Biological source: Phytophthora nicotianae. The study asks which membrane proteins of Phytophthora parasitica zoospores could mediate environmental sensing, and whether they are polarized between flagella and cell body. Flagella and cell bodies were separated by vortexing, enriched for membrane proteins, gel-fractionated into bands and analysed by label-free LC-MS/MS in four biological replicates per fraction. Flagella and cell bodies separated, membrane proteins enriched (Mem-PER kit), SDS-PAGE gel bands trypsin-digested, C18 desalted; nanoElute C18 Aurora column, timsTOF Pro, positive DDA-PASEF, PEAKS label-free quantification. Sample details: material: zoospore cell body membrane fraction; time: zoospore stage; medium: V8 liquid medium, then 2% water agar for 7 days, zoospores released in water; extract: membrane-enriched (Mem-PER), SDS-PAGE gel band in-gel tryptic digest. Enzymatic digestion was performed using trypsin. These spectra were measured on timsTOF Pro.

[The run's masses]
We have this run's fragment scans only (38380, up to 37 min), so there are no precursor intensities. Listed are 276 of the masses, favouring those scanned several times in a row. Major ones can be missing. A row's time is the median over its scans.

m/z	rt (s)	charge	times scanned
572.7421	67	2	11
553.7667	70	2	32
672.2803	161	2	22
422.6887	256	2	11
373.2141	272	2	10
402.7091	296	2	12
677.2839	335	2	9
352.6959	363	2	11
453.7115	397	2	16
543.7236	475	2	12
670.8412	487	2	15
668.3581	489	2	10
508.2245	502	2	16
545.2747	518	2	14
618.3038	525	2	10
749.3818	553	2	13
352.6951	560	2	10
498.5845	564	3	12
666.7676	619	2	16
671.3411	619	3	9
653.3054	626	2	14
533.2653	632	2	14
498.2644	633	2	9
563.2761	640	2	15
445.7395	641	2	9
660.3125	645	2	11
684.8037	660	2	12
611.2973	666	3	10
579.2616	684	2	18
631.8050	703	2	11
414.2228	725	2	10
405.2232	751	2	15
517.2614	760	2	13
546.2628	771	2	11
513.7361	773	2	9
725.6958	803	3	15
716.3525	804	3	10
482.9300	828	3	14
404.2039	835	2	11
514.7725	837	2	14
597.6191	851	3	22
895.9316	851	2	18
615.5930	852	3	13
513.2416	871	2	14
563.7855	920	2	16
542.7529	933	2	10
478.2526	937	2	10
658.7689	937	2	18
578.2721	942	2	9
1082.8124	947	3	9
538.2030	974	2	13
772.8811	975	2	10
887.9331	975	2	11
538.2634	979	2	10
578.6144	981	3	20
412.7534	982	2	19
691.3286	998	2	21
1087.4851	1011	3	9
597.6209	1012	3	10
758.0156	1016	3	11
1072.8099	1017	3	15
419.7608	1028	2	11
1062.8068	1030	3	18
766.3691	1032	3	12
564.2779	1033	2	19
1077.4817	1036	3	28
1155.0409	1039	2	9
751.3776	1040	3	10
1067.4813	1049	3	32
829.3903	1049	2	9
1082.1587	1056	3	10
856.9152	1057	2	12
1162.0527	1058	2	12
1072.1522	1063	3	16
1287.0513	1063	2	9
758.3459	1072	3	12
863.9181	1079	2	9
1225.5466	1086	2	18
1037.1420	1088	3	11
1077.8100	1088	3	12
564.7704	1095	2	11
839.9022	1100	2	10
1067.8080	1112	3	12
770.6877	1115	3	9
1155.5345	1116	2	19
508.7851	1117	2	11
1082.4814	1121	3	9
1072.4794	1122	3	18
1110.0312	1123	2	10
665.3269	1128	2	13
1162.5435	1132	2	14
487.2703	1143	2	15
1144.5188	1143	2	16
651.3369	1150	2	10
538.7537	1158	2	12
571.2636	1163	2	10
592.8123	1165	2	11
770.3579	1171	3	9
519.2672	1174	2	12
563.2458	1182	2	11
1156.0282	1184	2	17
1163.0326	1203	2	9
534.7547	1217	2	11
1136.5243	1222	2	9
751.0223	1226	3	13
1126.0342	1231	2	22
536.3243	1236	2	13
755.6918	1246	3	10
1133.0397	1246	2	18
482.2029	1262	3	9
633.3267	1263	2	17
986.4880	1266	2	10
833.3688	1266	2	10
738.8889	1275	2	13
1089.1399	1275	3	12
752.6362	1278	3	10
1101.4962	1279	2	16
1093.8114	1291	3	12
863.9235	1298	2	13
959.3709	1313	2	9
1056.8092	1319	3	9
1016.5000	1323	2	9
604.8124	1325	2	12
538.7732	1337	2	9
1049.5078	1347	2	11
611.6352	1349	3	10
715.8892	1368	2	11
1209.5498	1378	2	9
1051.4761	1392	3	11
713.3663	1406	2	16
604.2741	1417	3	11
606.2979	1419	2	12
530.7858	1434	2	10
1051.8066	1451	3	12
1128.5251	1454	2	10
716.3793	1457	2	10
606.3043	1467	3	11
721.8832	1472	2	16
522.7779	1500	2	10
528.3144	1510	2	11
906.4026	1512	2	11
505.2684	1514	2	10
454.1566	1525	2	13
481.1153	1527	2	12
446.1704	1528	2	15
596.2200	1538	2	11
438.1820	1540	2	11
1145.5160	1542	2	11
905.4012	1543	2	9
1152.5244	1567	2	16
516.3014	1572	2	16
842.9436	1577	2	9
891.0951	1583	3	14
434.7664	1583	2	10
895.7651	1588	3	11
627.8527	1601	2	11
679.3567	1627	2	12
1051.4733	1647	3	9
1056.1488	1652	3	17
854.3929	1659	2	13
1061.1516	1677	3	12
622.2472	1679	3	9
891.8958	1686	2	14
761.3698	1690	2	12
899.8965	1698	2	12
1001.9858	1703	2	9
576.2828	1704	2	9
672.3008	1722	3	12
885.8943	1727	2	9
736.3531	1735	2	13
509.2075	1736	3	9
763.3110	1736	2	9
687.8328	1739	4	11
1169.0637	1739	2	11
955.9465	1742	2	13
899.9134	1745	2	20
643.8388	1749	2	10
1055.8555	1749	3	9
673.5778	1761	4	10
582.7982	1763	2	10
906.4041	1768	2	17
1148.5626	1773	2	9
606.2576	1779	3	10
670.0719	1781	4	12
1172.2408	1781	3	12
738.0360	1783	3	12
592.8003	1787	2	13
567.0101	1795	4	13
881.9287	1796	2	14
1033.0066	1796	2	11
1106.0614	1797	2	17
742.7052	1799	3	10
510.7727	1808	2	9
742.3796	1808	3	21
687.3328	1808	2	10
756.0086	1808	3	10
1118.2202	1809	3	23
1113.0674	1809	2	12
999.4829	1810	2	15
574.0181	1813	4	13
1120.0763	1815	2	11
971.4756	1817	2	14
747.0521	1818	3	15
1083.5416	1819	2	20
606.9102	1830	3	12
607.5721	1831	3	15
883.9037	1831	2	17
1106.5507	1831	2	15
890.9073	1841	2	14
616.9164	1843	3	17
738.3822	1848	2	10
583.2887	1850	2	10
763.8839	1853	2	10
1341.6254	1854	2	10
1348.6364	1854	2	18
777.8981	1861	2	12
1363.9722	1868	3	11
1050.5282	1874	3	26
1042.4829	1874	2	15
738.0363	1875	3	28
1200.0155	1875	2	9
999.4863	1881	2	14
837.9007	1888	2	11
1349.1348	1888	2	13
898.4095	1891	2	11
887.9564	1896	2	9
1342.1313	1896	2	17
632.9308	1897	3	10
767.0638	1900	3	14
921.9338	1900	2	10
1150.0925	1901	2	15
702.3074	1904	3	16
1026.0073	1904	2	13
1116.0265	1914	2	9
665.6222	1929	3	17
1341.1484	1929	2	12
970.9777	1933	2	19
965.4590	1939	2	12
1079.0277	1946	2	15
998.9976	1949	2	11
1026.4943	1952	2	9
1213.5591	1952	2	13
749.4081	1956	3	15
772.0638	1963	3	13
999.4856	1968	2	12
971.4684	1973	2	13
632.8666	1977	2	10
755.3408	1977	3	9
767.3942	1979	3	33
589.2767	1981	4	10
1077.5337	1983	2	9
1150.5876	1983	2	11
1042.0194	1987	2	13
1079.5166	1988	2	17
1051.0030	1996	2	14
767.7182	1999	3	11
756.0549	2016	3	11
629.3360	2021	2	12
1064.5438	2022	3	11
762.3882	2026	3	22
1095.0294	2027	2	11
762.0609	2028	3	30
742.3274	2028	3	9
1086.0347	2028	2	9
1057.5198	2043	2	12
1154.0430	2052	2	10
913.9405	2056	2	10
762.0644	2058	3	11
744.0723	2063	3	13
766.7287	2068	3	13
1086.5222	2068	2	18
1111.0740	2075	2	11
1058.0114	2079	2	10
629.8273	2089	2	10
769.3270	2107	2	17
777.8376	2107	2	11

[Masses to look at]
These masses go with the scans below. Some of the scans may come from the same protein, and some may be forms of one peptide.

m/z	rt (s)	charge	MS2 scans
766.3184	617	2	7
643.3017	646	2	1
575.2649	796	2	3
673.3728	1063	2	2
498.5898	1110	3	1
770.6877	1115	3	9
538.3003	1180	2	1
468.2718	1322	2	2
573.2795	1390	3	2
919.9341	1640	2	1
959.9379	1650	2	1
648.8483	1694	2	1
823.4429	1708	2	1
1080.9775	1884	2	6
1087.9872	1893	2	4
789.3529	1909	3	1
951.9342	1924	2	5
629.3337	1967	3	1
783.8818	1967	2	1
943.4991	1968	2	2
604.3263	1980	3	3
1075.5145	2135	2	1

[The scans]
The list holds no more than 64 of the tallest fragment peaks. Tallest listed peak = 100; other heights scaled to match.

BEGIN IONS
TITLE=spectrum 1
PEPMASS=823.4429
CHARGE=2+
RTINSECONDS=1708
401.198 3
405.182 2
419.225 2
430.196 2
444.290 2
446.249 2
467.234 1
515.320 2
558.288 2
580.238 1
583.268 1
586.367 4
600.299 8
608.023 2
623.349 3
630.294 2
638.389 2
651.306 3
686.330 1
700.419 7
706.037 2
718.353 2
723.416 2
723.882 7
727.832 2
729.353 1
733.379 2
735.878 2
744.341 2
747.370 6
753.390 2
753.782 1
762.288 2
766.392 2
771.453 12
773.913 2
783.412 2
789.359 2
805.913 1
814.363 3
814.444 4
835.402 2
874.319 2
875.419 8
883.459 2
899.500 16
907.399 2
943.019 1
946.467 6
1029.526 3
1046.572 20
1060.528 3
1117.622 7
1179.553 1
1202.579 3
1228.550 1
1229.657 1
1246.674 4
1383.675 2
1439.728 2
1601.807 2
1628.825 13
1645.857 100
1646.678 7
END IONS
Proposed peptides:
* VTAEQAFQANAAAVVR (99%)
Protein: Vacuolar proton pump subunit B (L914_09326, W2GS66)
Annotation: 401.198 = b4, 430.196 = int(TAEQ), 444.290 = y4, 515.320 = y5, 583.268 = b6-NH3, 586.367 = y6, 600.299 = b6, 623.349 = y12²⁺, 700.419 = y7, 729.353 = b7-H2O, 747.370 = b7, 771.453 = y8, 773.913 = y15²⁺, 814.444 = parent-H2O²⁺, 875.419 = b8, 899.500 = y9, 946.467 = b9, 1046.572 = y10, 1117.622 = y11, 1202.579 = b12, 1645.857 = parent

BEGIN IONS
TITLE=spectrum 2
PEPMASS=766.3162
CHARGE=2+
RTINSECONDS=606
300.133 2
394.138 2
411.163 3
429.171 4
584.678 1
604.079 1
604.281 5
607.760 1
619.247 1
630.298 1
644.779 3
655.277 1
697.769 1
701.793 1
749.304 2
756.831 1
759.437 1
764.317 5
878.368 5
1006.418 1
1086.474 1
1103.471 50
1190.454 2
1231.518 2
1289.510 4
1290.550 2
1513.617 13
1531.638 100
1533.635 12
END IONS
Proposed peptides:
* ENGQPQNC(+57.02)GGQ(+0.98)WR (95%)
Annotation: 300.133 = int(NGQ), 411.163 = b4-H2O, 429.171 = b4, 604.281 = y5, 607.760 = y10-NH3²⁺, 644.779 = y11²⁺, 701.793 = y12²⁺, 764.317 = y6, 878.368 = y7, 1006.418 = y8, 1103.471 = y9, 1231.518 = y10, 1531.638 = parent

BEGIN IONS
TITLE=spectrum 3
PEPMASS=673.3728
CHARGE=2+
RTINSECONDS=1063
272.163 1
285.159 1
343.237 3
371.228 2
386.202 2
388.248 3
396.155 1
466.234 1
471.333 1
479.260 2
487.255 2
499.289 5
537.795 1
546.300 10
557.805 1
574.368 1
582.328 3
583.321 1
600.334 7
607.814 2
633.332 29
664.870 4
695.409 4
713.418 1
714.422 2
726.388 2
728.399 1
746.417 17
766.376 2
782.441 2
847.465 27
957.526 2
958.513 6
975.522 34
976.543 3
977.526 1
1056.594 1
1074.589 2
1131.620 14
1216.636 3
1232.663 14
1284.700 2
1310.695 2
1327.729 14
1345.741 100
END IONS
Proposed peptides:
* ITGVQTISGTGGVR (99%)
Protein: Aspartate aminotransferase (L917_20305, W2K353)
Annotation: 272.163 = b3, 343.237 = a4, 371.228 = b4, 386.202 = int(TGVQ), 479.260 = y10-H2O²⁺, 499.289 = b5, 537.795 = y11²⁺, 546.300 = y6, 557.805 = y12-NH3²⁺, 582.328 = b6-H2O, 600.334 = b6, 633.332 = y7, 664.870 = parent-NH3²⁺, 695.409 = b7-H2O, 713.418 = b7, 728.399 = y8-H2O, 746.417 = y8, 782.441 = b8-H2O, 847.465 = y9, 957.526 = y10-H2O, 958.513 = b10, 975.522 = y10, 1056.594 = y11-H2O, 1074.589 = y11, 1131.620 = y12, 1232.663 = y13, 1345.741 = parent

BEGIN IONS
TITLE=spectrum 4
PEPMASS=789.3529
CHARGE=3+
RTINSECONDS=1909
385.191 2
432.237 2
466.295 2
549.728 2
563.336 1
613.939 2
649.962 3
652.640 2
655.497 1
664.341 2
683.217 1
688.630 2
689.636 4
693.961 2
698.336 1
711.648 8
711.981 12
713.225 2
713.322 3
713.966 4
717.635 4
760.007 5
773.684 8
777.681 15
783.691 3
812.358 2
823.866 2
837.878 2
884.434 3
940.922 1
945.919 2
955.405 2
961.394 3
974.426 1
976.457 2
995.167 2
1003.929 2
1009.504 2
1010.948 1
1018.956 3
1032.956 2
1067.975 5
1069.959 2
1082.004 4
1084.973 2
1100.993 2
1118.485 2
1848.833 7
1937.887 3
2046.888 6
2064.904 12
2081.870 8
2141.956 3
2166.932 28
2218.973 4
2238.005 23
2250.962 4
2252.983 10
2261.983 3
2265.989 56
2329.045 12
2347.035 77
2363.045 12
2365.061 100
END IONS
Proposed peptides: unknown

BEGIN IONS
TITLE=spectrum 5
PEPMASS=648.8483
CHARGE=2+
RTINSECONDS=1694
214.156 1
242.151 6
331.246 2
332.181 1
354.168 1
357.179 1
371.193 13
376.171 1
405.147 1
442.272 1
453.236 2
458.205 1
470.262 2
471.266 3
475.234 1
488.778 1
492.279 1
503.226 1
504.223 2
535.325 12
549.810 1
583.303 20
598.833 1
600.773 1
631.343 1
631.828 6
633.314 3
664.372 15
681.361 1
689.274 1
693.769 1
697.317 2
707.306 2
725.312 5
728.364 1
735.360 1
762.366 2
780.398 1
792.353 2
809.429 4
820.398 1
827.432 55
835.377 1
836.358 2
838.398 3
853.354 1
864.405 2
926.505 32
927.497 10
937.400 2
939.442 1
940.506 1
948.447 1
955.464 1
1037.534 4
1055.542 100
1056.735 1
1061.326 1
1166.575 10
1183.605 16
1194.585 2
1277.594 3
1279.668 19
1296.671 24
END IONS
Proposed peptides:
* LQEVYEGFIAK (99%)
Protein: phosphopyruvate hydratase (L914_11005, W2N4G8)
Annotation: 214.156 = a2, 242.151 = b2, 354.168 = b3-NH3, 357.179 = int(QEV), 371.193 = b3, 453.236 = b4-NH3, 470.262 = b4, 535.325 = y5, 583.303 = y10-H2O²⁺, 664.372 = y6, 762.366 = b6, 809.429 = y7-H2O, 827.432 = y7, 926.505 = y8, 948.447 = b8-H2O, 1037.534 = y9-H2O, 1055.542 = y9, 1166.575 = y10-NH3, 1183.605 = y10

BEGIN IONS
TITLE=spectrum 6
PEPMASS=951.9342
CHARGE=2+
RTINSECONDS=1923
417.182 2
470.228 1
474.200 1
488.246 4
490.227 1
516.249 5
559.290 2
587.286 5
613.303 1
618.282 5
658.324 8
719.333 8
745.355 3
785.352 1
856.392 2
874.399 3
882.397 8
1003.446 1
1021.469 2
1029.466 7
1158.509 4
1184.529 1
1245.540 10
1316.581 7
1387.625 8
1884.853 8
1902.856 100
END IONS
Proposed peptides:
* LGMDVAASEFYTGAEDAR (99%)
Protein: phosphopyruvate hydratase (L914_11005, W2N4G8)
Annotation: 417.182 = b4, 490.227 = y4, 516.249 = b5, 559.290 = a6, 587.286 = b6, 618.282 = y6, 658.324 = b7, 719.333 = y7, 745.355 = b8, 856.392 = b9-H2O, 874.399 = b9, 882.397 = y8, 1021.469 = b10, 1029.466 = y9, 1158.509 = y10, 1184.529 = b11, 1245.540 = y11, 1316.581 = y12, 1387.625 = y13, 1902.856 = parent

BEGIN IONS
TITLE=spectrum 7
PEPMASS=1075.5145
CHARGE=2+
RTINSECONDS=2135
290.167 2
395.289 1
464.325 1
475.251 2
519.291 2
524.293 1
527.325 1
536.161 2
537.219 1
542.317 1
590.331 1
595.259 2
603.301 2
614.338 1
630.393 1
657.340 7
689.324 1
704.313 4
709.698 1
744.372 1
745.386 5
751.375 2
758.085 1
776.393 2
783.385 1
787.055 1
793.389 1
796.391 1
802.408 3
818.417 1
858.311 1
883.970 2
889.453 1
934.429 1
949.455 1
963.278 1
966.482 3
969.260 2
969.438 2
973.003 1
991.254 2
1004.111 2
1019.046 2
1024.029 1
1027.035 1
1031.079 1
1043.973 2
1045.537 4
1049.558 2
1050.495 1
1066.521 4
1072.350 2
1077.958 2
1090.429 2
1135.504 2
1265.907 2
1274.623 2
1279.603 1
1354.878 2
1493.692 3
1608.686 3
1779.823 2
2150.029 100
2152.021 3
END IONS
Proposed peptides:
* IVSIEDPFDQDDWASWVK (60%)
Protein: phosphopyruvate hydratase (L914_11005, W2N4G8), if the peptide is right
Annotation: 519.291 = y4, 542.317 = b5, 590.331 = y5, 657.340 = b6, 969.438 = y16²⁺, 1066.521 = parent-H2O²⁺, 1493.692 = y12, 1608.686 = y13

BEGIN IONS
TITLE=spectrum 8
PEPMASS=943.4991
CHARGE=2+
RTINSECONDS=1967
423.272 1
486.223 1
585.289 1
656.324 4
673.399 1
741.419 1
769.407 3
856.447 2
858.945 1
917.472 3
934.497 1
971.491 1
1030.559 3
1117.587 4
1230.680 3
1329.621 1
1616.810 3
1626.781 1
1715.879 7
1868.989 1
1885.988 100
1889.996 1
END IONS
Proposed peptides:
* AVVGEEALSLEDHLYLK (99%)
Protein: Vacuolar proton pump subunit B (L914_09326, W2GS66)
Annotation: 585.289 = b6, 656.324 = b7, 673.399 = y5, 769.407 = b8, 856.447 = b9, 917.472 = y7, 934.497 = parent-H2O²⁺, 1030.559 = y8, 1117.587 = y9, 1230.680 = y10, 1616.810 = y14, 1626.781 = b15, 1715.879 = y15, 1885.988 = parent

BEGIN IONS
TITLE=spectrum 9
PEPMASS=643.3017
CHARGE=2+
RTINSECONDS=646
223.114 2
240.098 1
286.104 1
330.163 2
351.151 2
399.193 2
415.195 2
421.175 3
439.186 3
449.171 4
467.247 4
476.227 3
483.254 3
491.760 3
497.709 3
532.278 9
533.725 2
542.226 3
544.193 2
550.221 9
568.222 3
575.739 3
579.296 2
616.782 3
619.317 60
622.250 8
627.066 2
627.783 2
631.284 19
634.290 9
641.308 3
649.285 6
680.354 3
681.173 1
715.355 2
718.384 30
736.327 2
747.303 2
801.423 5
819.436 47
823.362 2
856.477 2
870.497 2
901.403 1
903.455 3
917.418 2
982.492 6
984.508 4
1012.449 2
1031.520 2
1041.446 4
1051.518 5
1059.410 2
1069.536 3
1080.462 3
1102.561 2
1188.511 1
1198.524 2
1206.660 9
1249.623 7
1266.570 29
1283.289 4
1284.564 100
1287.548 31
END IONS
Proposed peptides:
* ESSYTVSGSVNR (99%)
Protein: Prolyl endopeptidase (L914_16765, W2MJU4)
Annotation: 286.104 = b3-H2O, 439.186 = int(SSYT), 449.171 = b4-H2O, 491.760 = y9²⁺, 532.278 = y5, 550.221 = b5-H2O, 568.222 = b5, 619.317 = y6, 634.290 = parent-H2O²⁺, 649.285 = b6-H2O, 718.384 = y7, 736.327 = b7-H2O, 801.423 = y8-H2O, 819.436 = y8, 982.492 = y9, 1051.518 = y10-H2O, 1069.536 = y10

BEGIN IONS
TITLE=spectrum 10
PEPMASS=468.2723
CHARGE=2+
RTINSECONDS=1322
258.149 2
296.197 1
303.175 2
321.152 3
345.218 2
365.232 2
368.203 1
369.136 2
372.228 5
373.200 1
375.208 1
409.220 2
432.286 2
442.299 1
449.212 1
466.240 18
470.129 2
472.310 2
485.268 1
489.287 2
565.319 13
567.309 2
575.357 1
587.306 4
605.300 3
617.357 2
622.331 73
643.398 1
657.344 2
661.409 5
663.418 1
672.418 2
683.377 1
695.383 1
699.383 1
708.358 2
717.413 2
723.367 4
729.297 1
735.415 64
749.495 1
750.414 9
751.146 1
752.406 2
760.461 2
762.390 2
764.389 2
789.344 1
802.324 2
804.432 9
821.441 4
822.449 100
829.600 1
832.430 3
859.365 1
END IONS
Proposed peptides:
* ISLGVGAYR (99%)
Protein: Aspartate aminotransferase (L917_20305, W2K353)
Annotation: 296.197 = b3-H2O, 321.152 = y2-NH3, 409.220 = y3, 449.212 = y4-NH3, 466.240 = y4, 605.300 = y6-NH3, 622.331 = y6, 735.415 = y7, 804.432 = y8-H2O, 822.449 = y8

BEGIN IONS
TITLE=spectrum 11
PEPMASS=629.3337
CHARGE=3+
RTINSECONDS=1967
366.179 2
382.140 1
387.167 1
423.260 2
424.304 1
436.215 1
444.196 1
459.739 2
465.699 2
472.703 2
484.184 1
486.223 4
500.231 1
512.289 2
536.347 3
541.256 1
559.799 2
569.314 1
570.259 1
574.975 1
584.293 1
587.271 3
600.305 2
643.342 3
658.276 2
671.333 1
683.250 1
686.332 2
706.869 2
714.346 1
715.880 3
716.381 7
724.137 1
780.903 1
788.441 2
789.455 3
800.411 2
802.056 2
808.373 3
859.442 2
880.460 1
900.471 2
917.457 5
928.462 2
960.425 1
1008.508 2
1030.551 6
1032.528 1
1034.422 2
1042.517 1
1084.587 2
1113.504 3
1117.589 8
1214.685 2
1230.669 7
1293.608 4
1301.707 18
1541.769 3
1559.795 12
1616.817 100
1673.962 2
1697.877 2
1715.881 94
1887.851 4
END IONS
Same neutral mass as scan 8, at another charge and at about the same time. The peaks in common include that scan's y8, y9, y10, y14 and y15.
Proposed peptides:
* AVVGEEALSLEDHLYLK (99%)
Protein: Vacuolar proton pump subunit B (L914_09326, W2GS66)
Annotation: 366.179 = int(DHL), 423.260 = y3, 536.347 = y4, 706.869 = y12-H2O²⁺, 715.880 = y12²⁺, 788.441 = y6, 1030.551 = y8, 1117.589 = y9, 1230.669 = y10, 1301.707 = y11, 1541.769 = y13-H2O, 1559.795 = y13, 1616.817 = y14, 1697.877 = y15-H2O, 1715.881 = y15

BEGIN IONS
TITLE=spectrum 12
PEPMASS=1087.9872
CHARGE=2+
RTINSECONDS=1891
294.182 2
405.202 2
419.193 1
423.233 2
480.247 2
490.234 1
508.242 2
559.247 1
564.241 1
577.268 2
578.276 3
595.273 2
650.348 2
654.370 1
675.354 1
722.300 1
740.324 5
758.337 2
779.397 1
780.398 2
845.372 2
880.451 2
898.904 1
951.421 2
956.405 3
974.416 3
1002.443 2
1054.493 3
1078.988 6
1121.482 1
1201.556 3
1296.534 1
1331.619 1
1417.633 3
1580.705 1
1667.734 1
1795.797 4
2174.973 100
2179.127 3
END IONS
Proposed peptides:
* TATYASYSEFC(+71.04)TEGGIEFK (90%)
Protein: Secreted protein (AM587_10007727, A0A0W8CTG8)
Annotation: 294.182 = y2, 419.193 = b4-H2O, 480.247 = a5, 490.234 = b5-H2O, 508.242 = b5, 577.268 = b6-H2O, 595.273 = b6, 650.348 = y6, 740.324 = b7-H2O, 758.337 = b7, 779.397 = y7, 845.372 = b8, 880.451 = y8, 951.421 = y16²⁺, 956.405 = b9-H2O, 974.416 = b9, 1054.493 = y9, 1078.988 = parent-H2O²⁺, 1121.482 = b10, 1201.556 = y10, 1417.633 = y12, 1580.705 = y13, 1667.734 = y14, 2174.973 = parent

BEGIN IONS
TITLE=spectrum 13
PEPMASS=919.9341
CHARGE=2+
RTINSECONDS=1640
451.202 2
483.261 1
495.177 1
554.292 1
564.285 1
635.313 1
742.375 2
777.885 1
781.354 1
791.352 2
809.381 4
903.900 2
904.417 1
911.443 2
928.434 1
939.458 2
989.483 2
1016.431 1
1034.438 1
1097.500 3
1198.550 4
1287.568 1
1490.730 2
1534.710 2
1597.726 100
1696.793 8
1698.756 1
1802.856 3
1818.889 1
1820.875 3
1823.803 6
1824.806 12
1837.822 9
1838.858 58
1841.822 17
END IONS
Proposed peptides:
* AAVPSGASTGEFEALEM(+15.99)R (99%)
Protein: phosphopyruvate hydratase (L914_11005, W2N4G8)
Annotation: 451.202 = y3, 483.261 = b6, 554.292 = b7, 564.285 = y4, 635.313 = y5, 742.375 = b9, 911.443 = y7, 928.434 = b11, 1097.500 = y9, 1198.550 = y10, 1597.726 = y15, 1696.793 = y16

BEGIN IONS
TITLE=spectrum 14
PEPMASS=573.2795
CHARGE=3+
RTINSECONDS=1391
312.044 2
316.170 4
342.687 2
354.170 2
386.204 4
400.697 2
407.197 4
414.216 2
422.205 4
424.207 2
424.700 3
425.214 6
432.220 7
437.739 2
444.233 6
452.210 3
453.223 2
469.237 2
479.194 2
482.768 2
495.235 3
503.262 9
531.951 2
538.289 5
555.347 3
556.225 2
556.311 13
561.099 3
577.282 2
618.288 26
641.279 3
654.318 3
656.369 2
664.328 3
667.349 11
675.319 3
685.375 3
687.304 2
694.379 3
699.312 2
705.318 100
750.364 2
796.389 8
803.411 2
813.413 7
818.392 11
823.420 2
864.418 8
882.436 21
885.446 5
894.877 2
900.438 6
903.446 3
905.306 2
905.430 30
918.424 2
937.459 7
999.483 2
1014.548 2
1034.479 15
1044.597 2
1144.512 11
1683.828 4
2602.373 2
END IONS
Proposed peptides: no confident match
Some peaks fit a peptide that may have been co-isolated: QISNLQQSISDAEQR [z=3] - 432.220 = y3, 556.311 = b5, 618.288 = y5, 705.318 = y6, 905.430 = y8

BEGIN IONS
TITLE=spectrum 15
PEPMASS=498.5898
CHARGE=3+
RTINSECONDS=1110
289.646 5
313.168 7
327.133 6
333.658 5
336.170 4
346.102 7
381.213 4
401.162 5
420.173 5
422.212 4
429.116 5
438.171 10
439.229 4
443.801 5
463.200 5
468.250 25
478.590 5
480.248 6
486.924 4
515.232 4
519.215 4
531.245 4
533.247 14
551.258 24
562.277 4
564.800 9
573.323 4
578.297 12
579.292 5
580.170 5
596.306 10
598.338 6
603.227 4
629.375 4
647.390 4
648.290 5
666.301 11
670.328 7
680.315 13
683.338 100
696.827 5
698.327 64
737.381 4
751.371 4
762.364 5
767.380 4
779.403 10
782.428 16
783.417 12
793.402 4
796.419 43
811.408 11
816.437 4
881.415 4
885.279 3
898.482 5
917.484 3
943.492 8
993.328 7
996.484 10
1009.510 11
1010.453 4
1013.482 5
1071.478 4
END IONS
Proposed peptides:
* EGHNIFLSQSYAK (90%)
Protein: Aspartate aminotransferase (L917_20305, W2K353)
Annotation: 289.646 = y5-H2O²⁺, 333.658 = y6-NH3²⁺, 381.213 = y3, 422.212 = int(GHNI), 438.171 = b4, 468.250 = y4, 533.247 = b5-H2O, 551.258 = b5, 578.297 = y5-H2O, 596.306 = y5, 666.301 = y6-NH3, 670.328 = a6, 680.315 = b6-H2O, 683.338 = y6, 698.327 = b6, 779.403 = y7-NH3, 783.417 = a7, 793.402 = b7-H2O, 796.419 = y7, 811.408 = b7, 881.415 = b8-NH3, 943.492 = y8

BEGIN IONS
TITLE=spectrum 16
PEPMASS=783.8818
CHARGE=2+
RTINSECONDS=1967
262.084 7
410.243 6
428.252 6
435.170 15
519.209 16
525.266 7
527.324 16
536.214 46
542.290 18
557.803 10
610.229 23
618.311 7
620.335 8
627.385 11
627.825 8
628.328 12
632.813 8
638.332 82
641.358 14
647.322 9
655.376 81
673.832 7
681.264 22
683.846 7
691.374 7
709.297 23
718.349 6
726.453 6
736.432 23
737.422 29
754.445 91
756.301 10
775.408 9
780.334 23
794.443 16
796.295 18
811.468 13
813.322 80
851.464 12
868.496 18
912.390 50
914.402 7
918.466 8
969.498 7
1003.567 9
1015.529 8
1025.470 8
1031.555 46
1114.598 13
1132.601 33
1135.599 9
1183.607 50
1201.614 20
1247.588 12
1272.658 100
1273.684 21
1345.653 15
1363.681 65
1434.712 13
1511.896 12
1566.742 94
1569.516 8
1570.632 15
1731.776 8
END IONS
Proposed peptides: unknown

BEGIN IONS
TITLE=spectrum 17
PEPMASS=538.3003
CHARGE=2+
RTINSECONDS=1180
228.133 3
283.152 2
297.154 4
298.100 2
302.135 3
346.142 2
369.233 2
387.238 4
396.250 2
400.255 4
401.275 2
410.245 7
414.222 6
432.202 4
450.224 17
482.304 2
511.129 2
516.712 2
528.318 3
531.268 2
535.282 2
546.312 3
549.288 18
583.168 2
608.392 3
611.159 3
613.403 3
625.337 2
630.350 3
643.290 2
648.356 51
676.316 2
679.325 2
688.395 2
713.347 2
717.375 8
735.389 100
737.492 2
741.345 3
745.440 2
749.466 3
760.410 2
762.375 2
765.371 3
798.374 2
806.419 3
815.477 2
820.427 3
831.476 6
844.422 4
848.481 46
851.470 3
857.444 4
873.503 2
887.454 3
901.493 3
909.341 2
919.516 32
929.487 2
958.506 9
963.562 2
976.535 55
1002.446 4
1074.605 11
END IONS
Proposed peptides:
* VGALSVVTDSK (99%)
Protein: Aspartate aminotransferase (L917_20305, W2K353)
Annotation: 228.133 = b3, 410.245 = b5-H2O, 432.202 = y4-H2O, 450.224 = y4, 531.268 = y5-H2O, 549.288 = y5, 630.350 = y6-H2O, 648.356 = y6, 717.375 = y7-H2O, 735.389 = y7, 848.481 = y8, 901.493 = y9-H2O, 919.516 = y9, 929.487 = b10, 958.506 = y10-H2O, 976.535 = y10

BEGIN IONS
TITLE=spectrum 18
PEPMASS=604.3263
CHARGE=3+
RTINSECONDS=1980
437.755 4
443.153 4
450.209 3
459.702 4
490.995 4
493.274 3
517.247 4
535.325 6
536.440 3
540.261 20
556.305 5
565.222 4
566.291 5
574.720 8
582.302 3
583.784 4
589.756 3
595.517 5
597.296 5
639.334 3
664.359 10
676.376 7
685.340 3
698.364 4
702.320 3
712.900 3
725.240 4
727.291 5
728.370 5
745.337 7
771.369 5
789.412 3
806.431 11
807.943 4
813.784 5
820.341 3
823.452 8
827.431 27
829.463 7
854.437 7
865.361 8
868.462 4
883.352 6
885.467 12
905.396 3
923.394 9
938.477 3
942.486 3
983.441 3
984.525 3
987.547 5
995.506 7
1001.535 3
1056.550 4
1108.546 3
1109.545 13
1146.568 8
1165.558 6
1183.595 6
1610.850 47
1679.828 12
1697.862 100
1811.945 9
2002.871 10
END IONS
Compared with scan 5, the neutral mass is about 514.28 Da heavier. The peaks in common include that scan's y5, y6, y7 and y10. Shifted by that mass: scan 5's b3 to 885.467 (b8 here), b4 to 984.525 (b9 here).
Proposed peptides:
* ISADKLQEVYEGFIAK (99%)
Protein: phosphopyruvate hydratase (L914_11005, W2N4G8)
Annotation: 535.325 = y5, 583.784 = y10-NH3²⁺, 664.359 = y6, 712.900 = y12²⁺, 827.431 = y7, 885.467 = b8, 984.525 = b9, 1183.595 = y10, 1610.850 = y14, 1697.862 = y15

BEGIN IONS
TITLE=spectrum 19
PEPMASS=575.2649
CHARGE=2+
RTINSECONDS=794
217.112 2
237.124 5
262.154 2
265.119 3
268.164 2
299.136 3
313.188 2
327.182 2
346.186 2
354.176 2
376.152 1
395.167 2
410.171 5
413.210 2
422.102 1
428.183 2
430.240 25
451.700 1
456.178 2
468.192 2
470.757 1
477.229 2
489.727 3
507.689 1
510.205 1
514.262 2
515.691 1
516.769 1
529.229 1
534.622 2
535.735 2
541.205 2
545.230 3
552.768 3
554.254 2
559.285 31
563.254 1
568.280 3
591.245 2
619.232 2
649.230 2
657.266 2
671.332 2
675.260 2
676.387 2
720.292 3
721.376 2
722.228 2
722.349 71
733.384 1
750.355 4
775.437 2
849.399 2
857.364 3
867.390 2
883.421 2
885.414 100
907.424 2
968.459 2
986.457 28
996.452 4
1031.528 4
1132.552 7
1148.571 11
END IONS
Proposed peptides:
* YTYYEPASR (99%)
Protein: Aspartate aminotransferase (L917_20305, W2K353)
Annotation: 237.124 = a2, 262.154 = y2, 265.119 = b2, 410.171 = b3-H2O, 413.210 = y4-NH3, 428.183 = b3, 430.240 = y4, 456.178 = int(YYE), 559.285 = y5, 563.254 = a4, 591.245 = b4, 720.292 = b5, 722.349 = y6, 867.390 = y7-H2O, 885.414 = y7, 968.459 = y8-H2O, 986.457 = y8

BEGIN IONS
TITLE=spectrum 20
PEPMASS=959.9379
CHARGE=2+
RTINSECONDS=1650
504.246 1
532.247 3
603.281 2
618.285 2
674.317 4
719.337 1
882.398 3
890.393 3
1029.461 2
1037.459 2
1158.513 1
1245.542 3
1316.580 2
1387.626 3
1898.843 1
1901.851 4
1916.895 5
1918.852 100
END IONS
Against scan 6, this peptide measures about 16.01 Da heavier. The peaks in common include scan 6's y6, y7, y8, y9, y10, y11, y12 and y13. Moved by the same mass: scan 6's b5 to 532.247, b6 to 603.281, b7 to 674.317, b9 to 890.393, b10 to 1037.459.
Proposed peptides:
* LGM(+15.99)DVAASEFYTGAEDAR (90%)
Protein: phosphopyruvate hydratase (L914_11005, W2N4G8)
Annotation: 532.247 = b5, 603.281 = b6, 618.285 = y6, 674.317 = b7, 719.337 = y7, 882.398 = y8, 890.393 = b9, 1029.461 = y9, 1037.459 = b10, 1158.513 = y10, 1245.542 = y11, 1316.580 = y12, 1387.626 = y13, 1918.852 = parent

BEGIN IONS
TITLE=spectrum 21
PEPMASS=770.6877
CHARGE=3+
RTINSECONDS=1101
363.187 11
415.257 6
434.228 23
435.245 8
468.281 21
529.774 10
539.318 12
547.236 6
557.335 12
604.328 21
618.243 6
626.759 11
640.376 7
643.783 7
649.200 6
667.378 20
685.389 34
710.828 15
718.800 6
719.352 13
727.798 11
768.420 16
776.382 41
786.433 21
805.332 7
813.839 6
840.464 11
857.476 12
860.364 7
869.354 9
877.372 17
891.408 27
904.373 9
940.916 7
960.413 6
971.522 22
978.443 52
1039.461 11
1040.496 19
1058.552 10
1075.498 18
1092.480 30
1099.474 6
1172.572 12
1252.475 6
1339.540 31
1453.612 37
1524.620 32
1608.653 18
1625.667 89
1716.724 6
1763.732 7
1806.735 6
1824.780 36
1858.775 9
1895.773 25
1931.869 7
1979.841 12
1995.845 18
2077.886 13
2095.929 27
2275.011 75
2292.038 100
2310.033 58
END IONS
Proposed peptides: unknown

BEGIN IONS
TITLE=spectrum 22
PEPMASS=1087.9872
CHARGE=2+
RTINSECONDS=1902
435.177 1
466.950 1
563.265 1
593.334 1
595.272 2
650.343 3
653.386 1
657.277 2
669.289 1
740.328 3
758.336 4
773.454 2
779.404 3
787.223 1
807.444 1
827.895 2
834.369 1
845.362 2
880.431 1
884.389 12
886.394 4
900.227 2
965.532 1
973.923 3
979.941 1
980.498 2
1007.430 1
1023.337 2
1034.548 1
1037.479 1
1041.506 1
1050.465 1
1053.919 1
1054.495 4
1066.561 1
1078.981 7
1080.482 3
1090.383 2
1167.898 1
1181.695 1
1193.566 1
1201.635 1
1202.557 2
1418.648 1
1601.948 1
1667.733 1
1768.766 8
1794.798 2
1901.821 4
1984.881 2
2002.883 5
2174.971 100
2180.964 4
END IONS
The same precursor as scan 12 and at about the same time. The peaks in common include that scan's b6, b7, b8, y6, y7, y8, y9 and y14.
Proposed peptides:
* TATYASYSEFC(+71.04)TEGGIEFK (90%)
Protein: Secreted protein (AM587_10007727, A0A0W8CTG8)
Annotation: 593.334 = y5, 595.272 = b6, 650.343 = y6, 657.277 = y11-NH3²⁺, 740.328 = b7-H2O, 758.336 = b7, 779.404 = y7, 834.369 = y14²⁺, 845.362 = b8, 880.431 = y8, 1037.479 = y18²⁺, 1054.495 = y9, 1078.981 = parent-H2O²⁺, 1667.733 = y14, 1901.821 = y16, 1984.881 = y17-H2O, 2002.883 = y17, 2174.971 = parent

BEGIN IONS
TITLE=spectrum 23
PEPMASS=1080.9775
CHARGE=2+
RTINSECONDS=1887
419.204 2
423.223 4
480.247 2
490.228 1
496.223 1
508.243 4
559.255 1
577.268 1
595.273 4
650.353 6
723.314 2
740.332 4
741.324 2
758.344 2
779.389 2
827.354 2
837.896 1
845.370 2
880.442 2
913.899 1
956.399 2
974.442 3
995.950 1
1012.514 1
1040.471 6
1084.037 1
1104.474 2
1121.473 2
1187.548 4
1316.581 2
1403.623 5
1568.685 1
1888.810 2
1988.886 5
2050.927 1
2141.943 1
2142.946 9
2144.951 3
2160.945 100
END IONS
Compared with scan 12, this peptide measures about 14.02 Da lighter. Shared peaks include scan 12's b5, b6, b7, b8, b10, y6, y7 and y8. Moved by the same mass: that scan's y9 to 1040.471, y10 to 1187.548, y12 to 1403.623.
Proposed peptides:
* TATYASYSEFC(+57.02)TEGGIEFK (99%)
Protein: Secreted protein (AM587_10007727, A0A0W8CTG8)
Annotation: 423.223 = y3, 480.247 = a5, 490.228 = b5-H2O, 508.243 = b5, 577.268 = b6-H2O, 595.273 = b6, 650.353 = y6, 740.332 = b7-H2O, 758.344 = b7, 779.389 = y7, 827.354 = y14²⁺, 845.370 = b8, 880.442 = y8, 956.399 = b9-H2O, 1040.471 = y9, 1121.473 = b10, 1187.548 = y10, 1316.581 = y11, 1403.623 = y12, 1988.886 = y17, 2160.945 = parent

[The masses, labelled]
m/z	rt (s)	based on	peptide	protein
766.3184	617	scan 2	ENGQPQNC(+57.02)GGQ(+0.98)WR	-
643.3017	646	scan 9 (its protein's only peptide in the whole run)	ESSYTVSGSVNR	Prolyl endopeptidase (W2MJU4) (rests on one peptide)
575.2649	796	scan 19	YTYYEPASR	Aspartate aminotransferase (W2K353)
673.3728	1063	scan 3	ITGVQTISGTGGVR	Aspartate aminotransferase (W2K353)
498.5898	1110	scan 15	EGHNIFLSQSYAK	Aspartate aminotransferase (W2K353)
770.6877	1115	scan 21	unlabelled	-
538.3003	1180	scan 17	VGALSVVTDSK	Aspartate aminotransferase (W2K353)
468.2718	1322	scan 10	ISLGVGAYR	Aspartate aminotransferase (W2K353)
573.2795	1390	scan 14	unlabelled	-
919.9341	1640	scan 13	AAVPSGASTGEFEALEM(+15.99)R	phosphopyruvate hydratase (W2N4G8)
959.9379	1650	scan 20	LGM(+15.99)DVAASEFYTGAEDAR	phosphopyruvate hydratase (W2N4G8)
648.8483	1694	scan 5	LQEVYEGFIAK	phosphopyruvate hydratase (W2N4G8)
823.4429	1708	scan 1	VTAEQAFQANAAAVVR	Vacuolar proton pump subunit B (W2GS66)
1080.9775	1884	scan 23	TATYASYSEFC(+57.02)TEGGIEFK	Secreted protein (A0A0W8CTG8)
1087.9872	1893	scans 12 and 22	TATYASYSEFC(+71.04)TEGGIEFK	Secreted protein (A0A0W8CTG8)
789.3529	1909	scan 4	unlabelled	-
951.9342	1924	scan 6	LGMDVAASEFYTGAEDAR	phosphopyruvate hydratase (W2N4G8)
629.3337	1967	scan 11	AVVGEEALSLEDHLYLK	Vacuolar proton pump subunit B (W2GS66)
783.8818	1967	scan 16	unlabelled	-
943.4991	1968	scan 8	AVVGEEALSLEDHLYLK	Vacuolar proton pump subunit B (W2GS66)
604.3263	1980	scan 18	ISADKLQEVYEGFIAK	phosphopyruvate hydratase (W2N4G8)
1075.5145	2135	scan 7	IVSIEDPFDQDDWASWVK (uncertain)	phosphopyruvate hydratase (W2N4G8), if the peptide is right

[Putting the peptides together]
- Scans 1, 8 and 11: 2 peptides of Vacuolar proton pump subunit B (L914_09326, W2GS66). These scans cover residues 2-17 and 416-432 of its 495 residues.
- Scans 3, 10, 15, 17 and 19: 5 peptides of Aspartate aminotransferase (L917_20305, W2K353). These scans cover residues 50-58, 116-129, 169-177, 257-269 and 278-288 of its 426 residues.
- Scans 5, 6, 13, 18 and 20: 4 peptides of phosphopyruvate hydratase (L914_11005, W2N4G8). These scans cover residues 63-80, 275-292 and 308-323 of its 482 residues. Scan 7 may belong here too.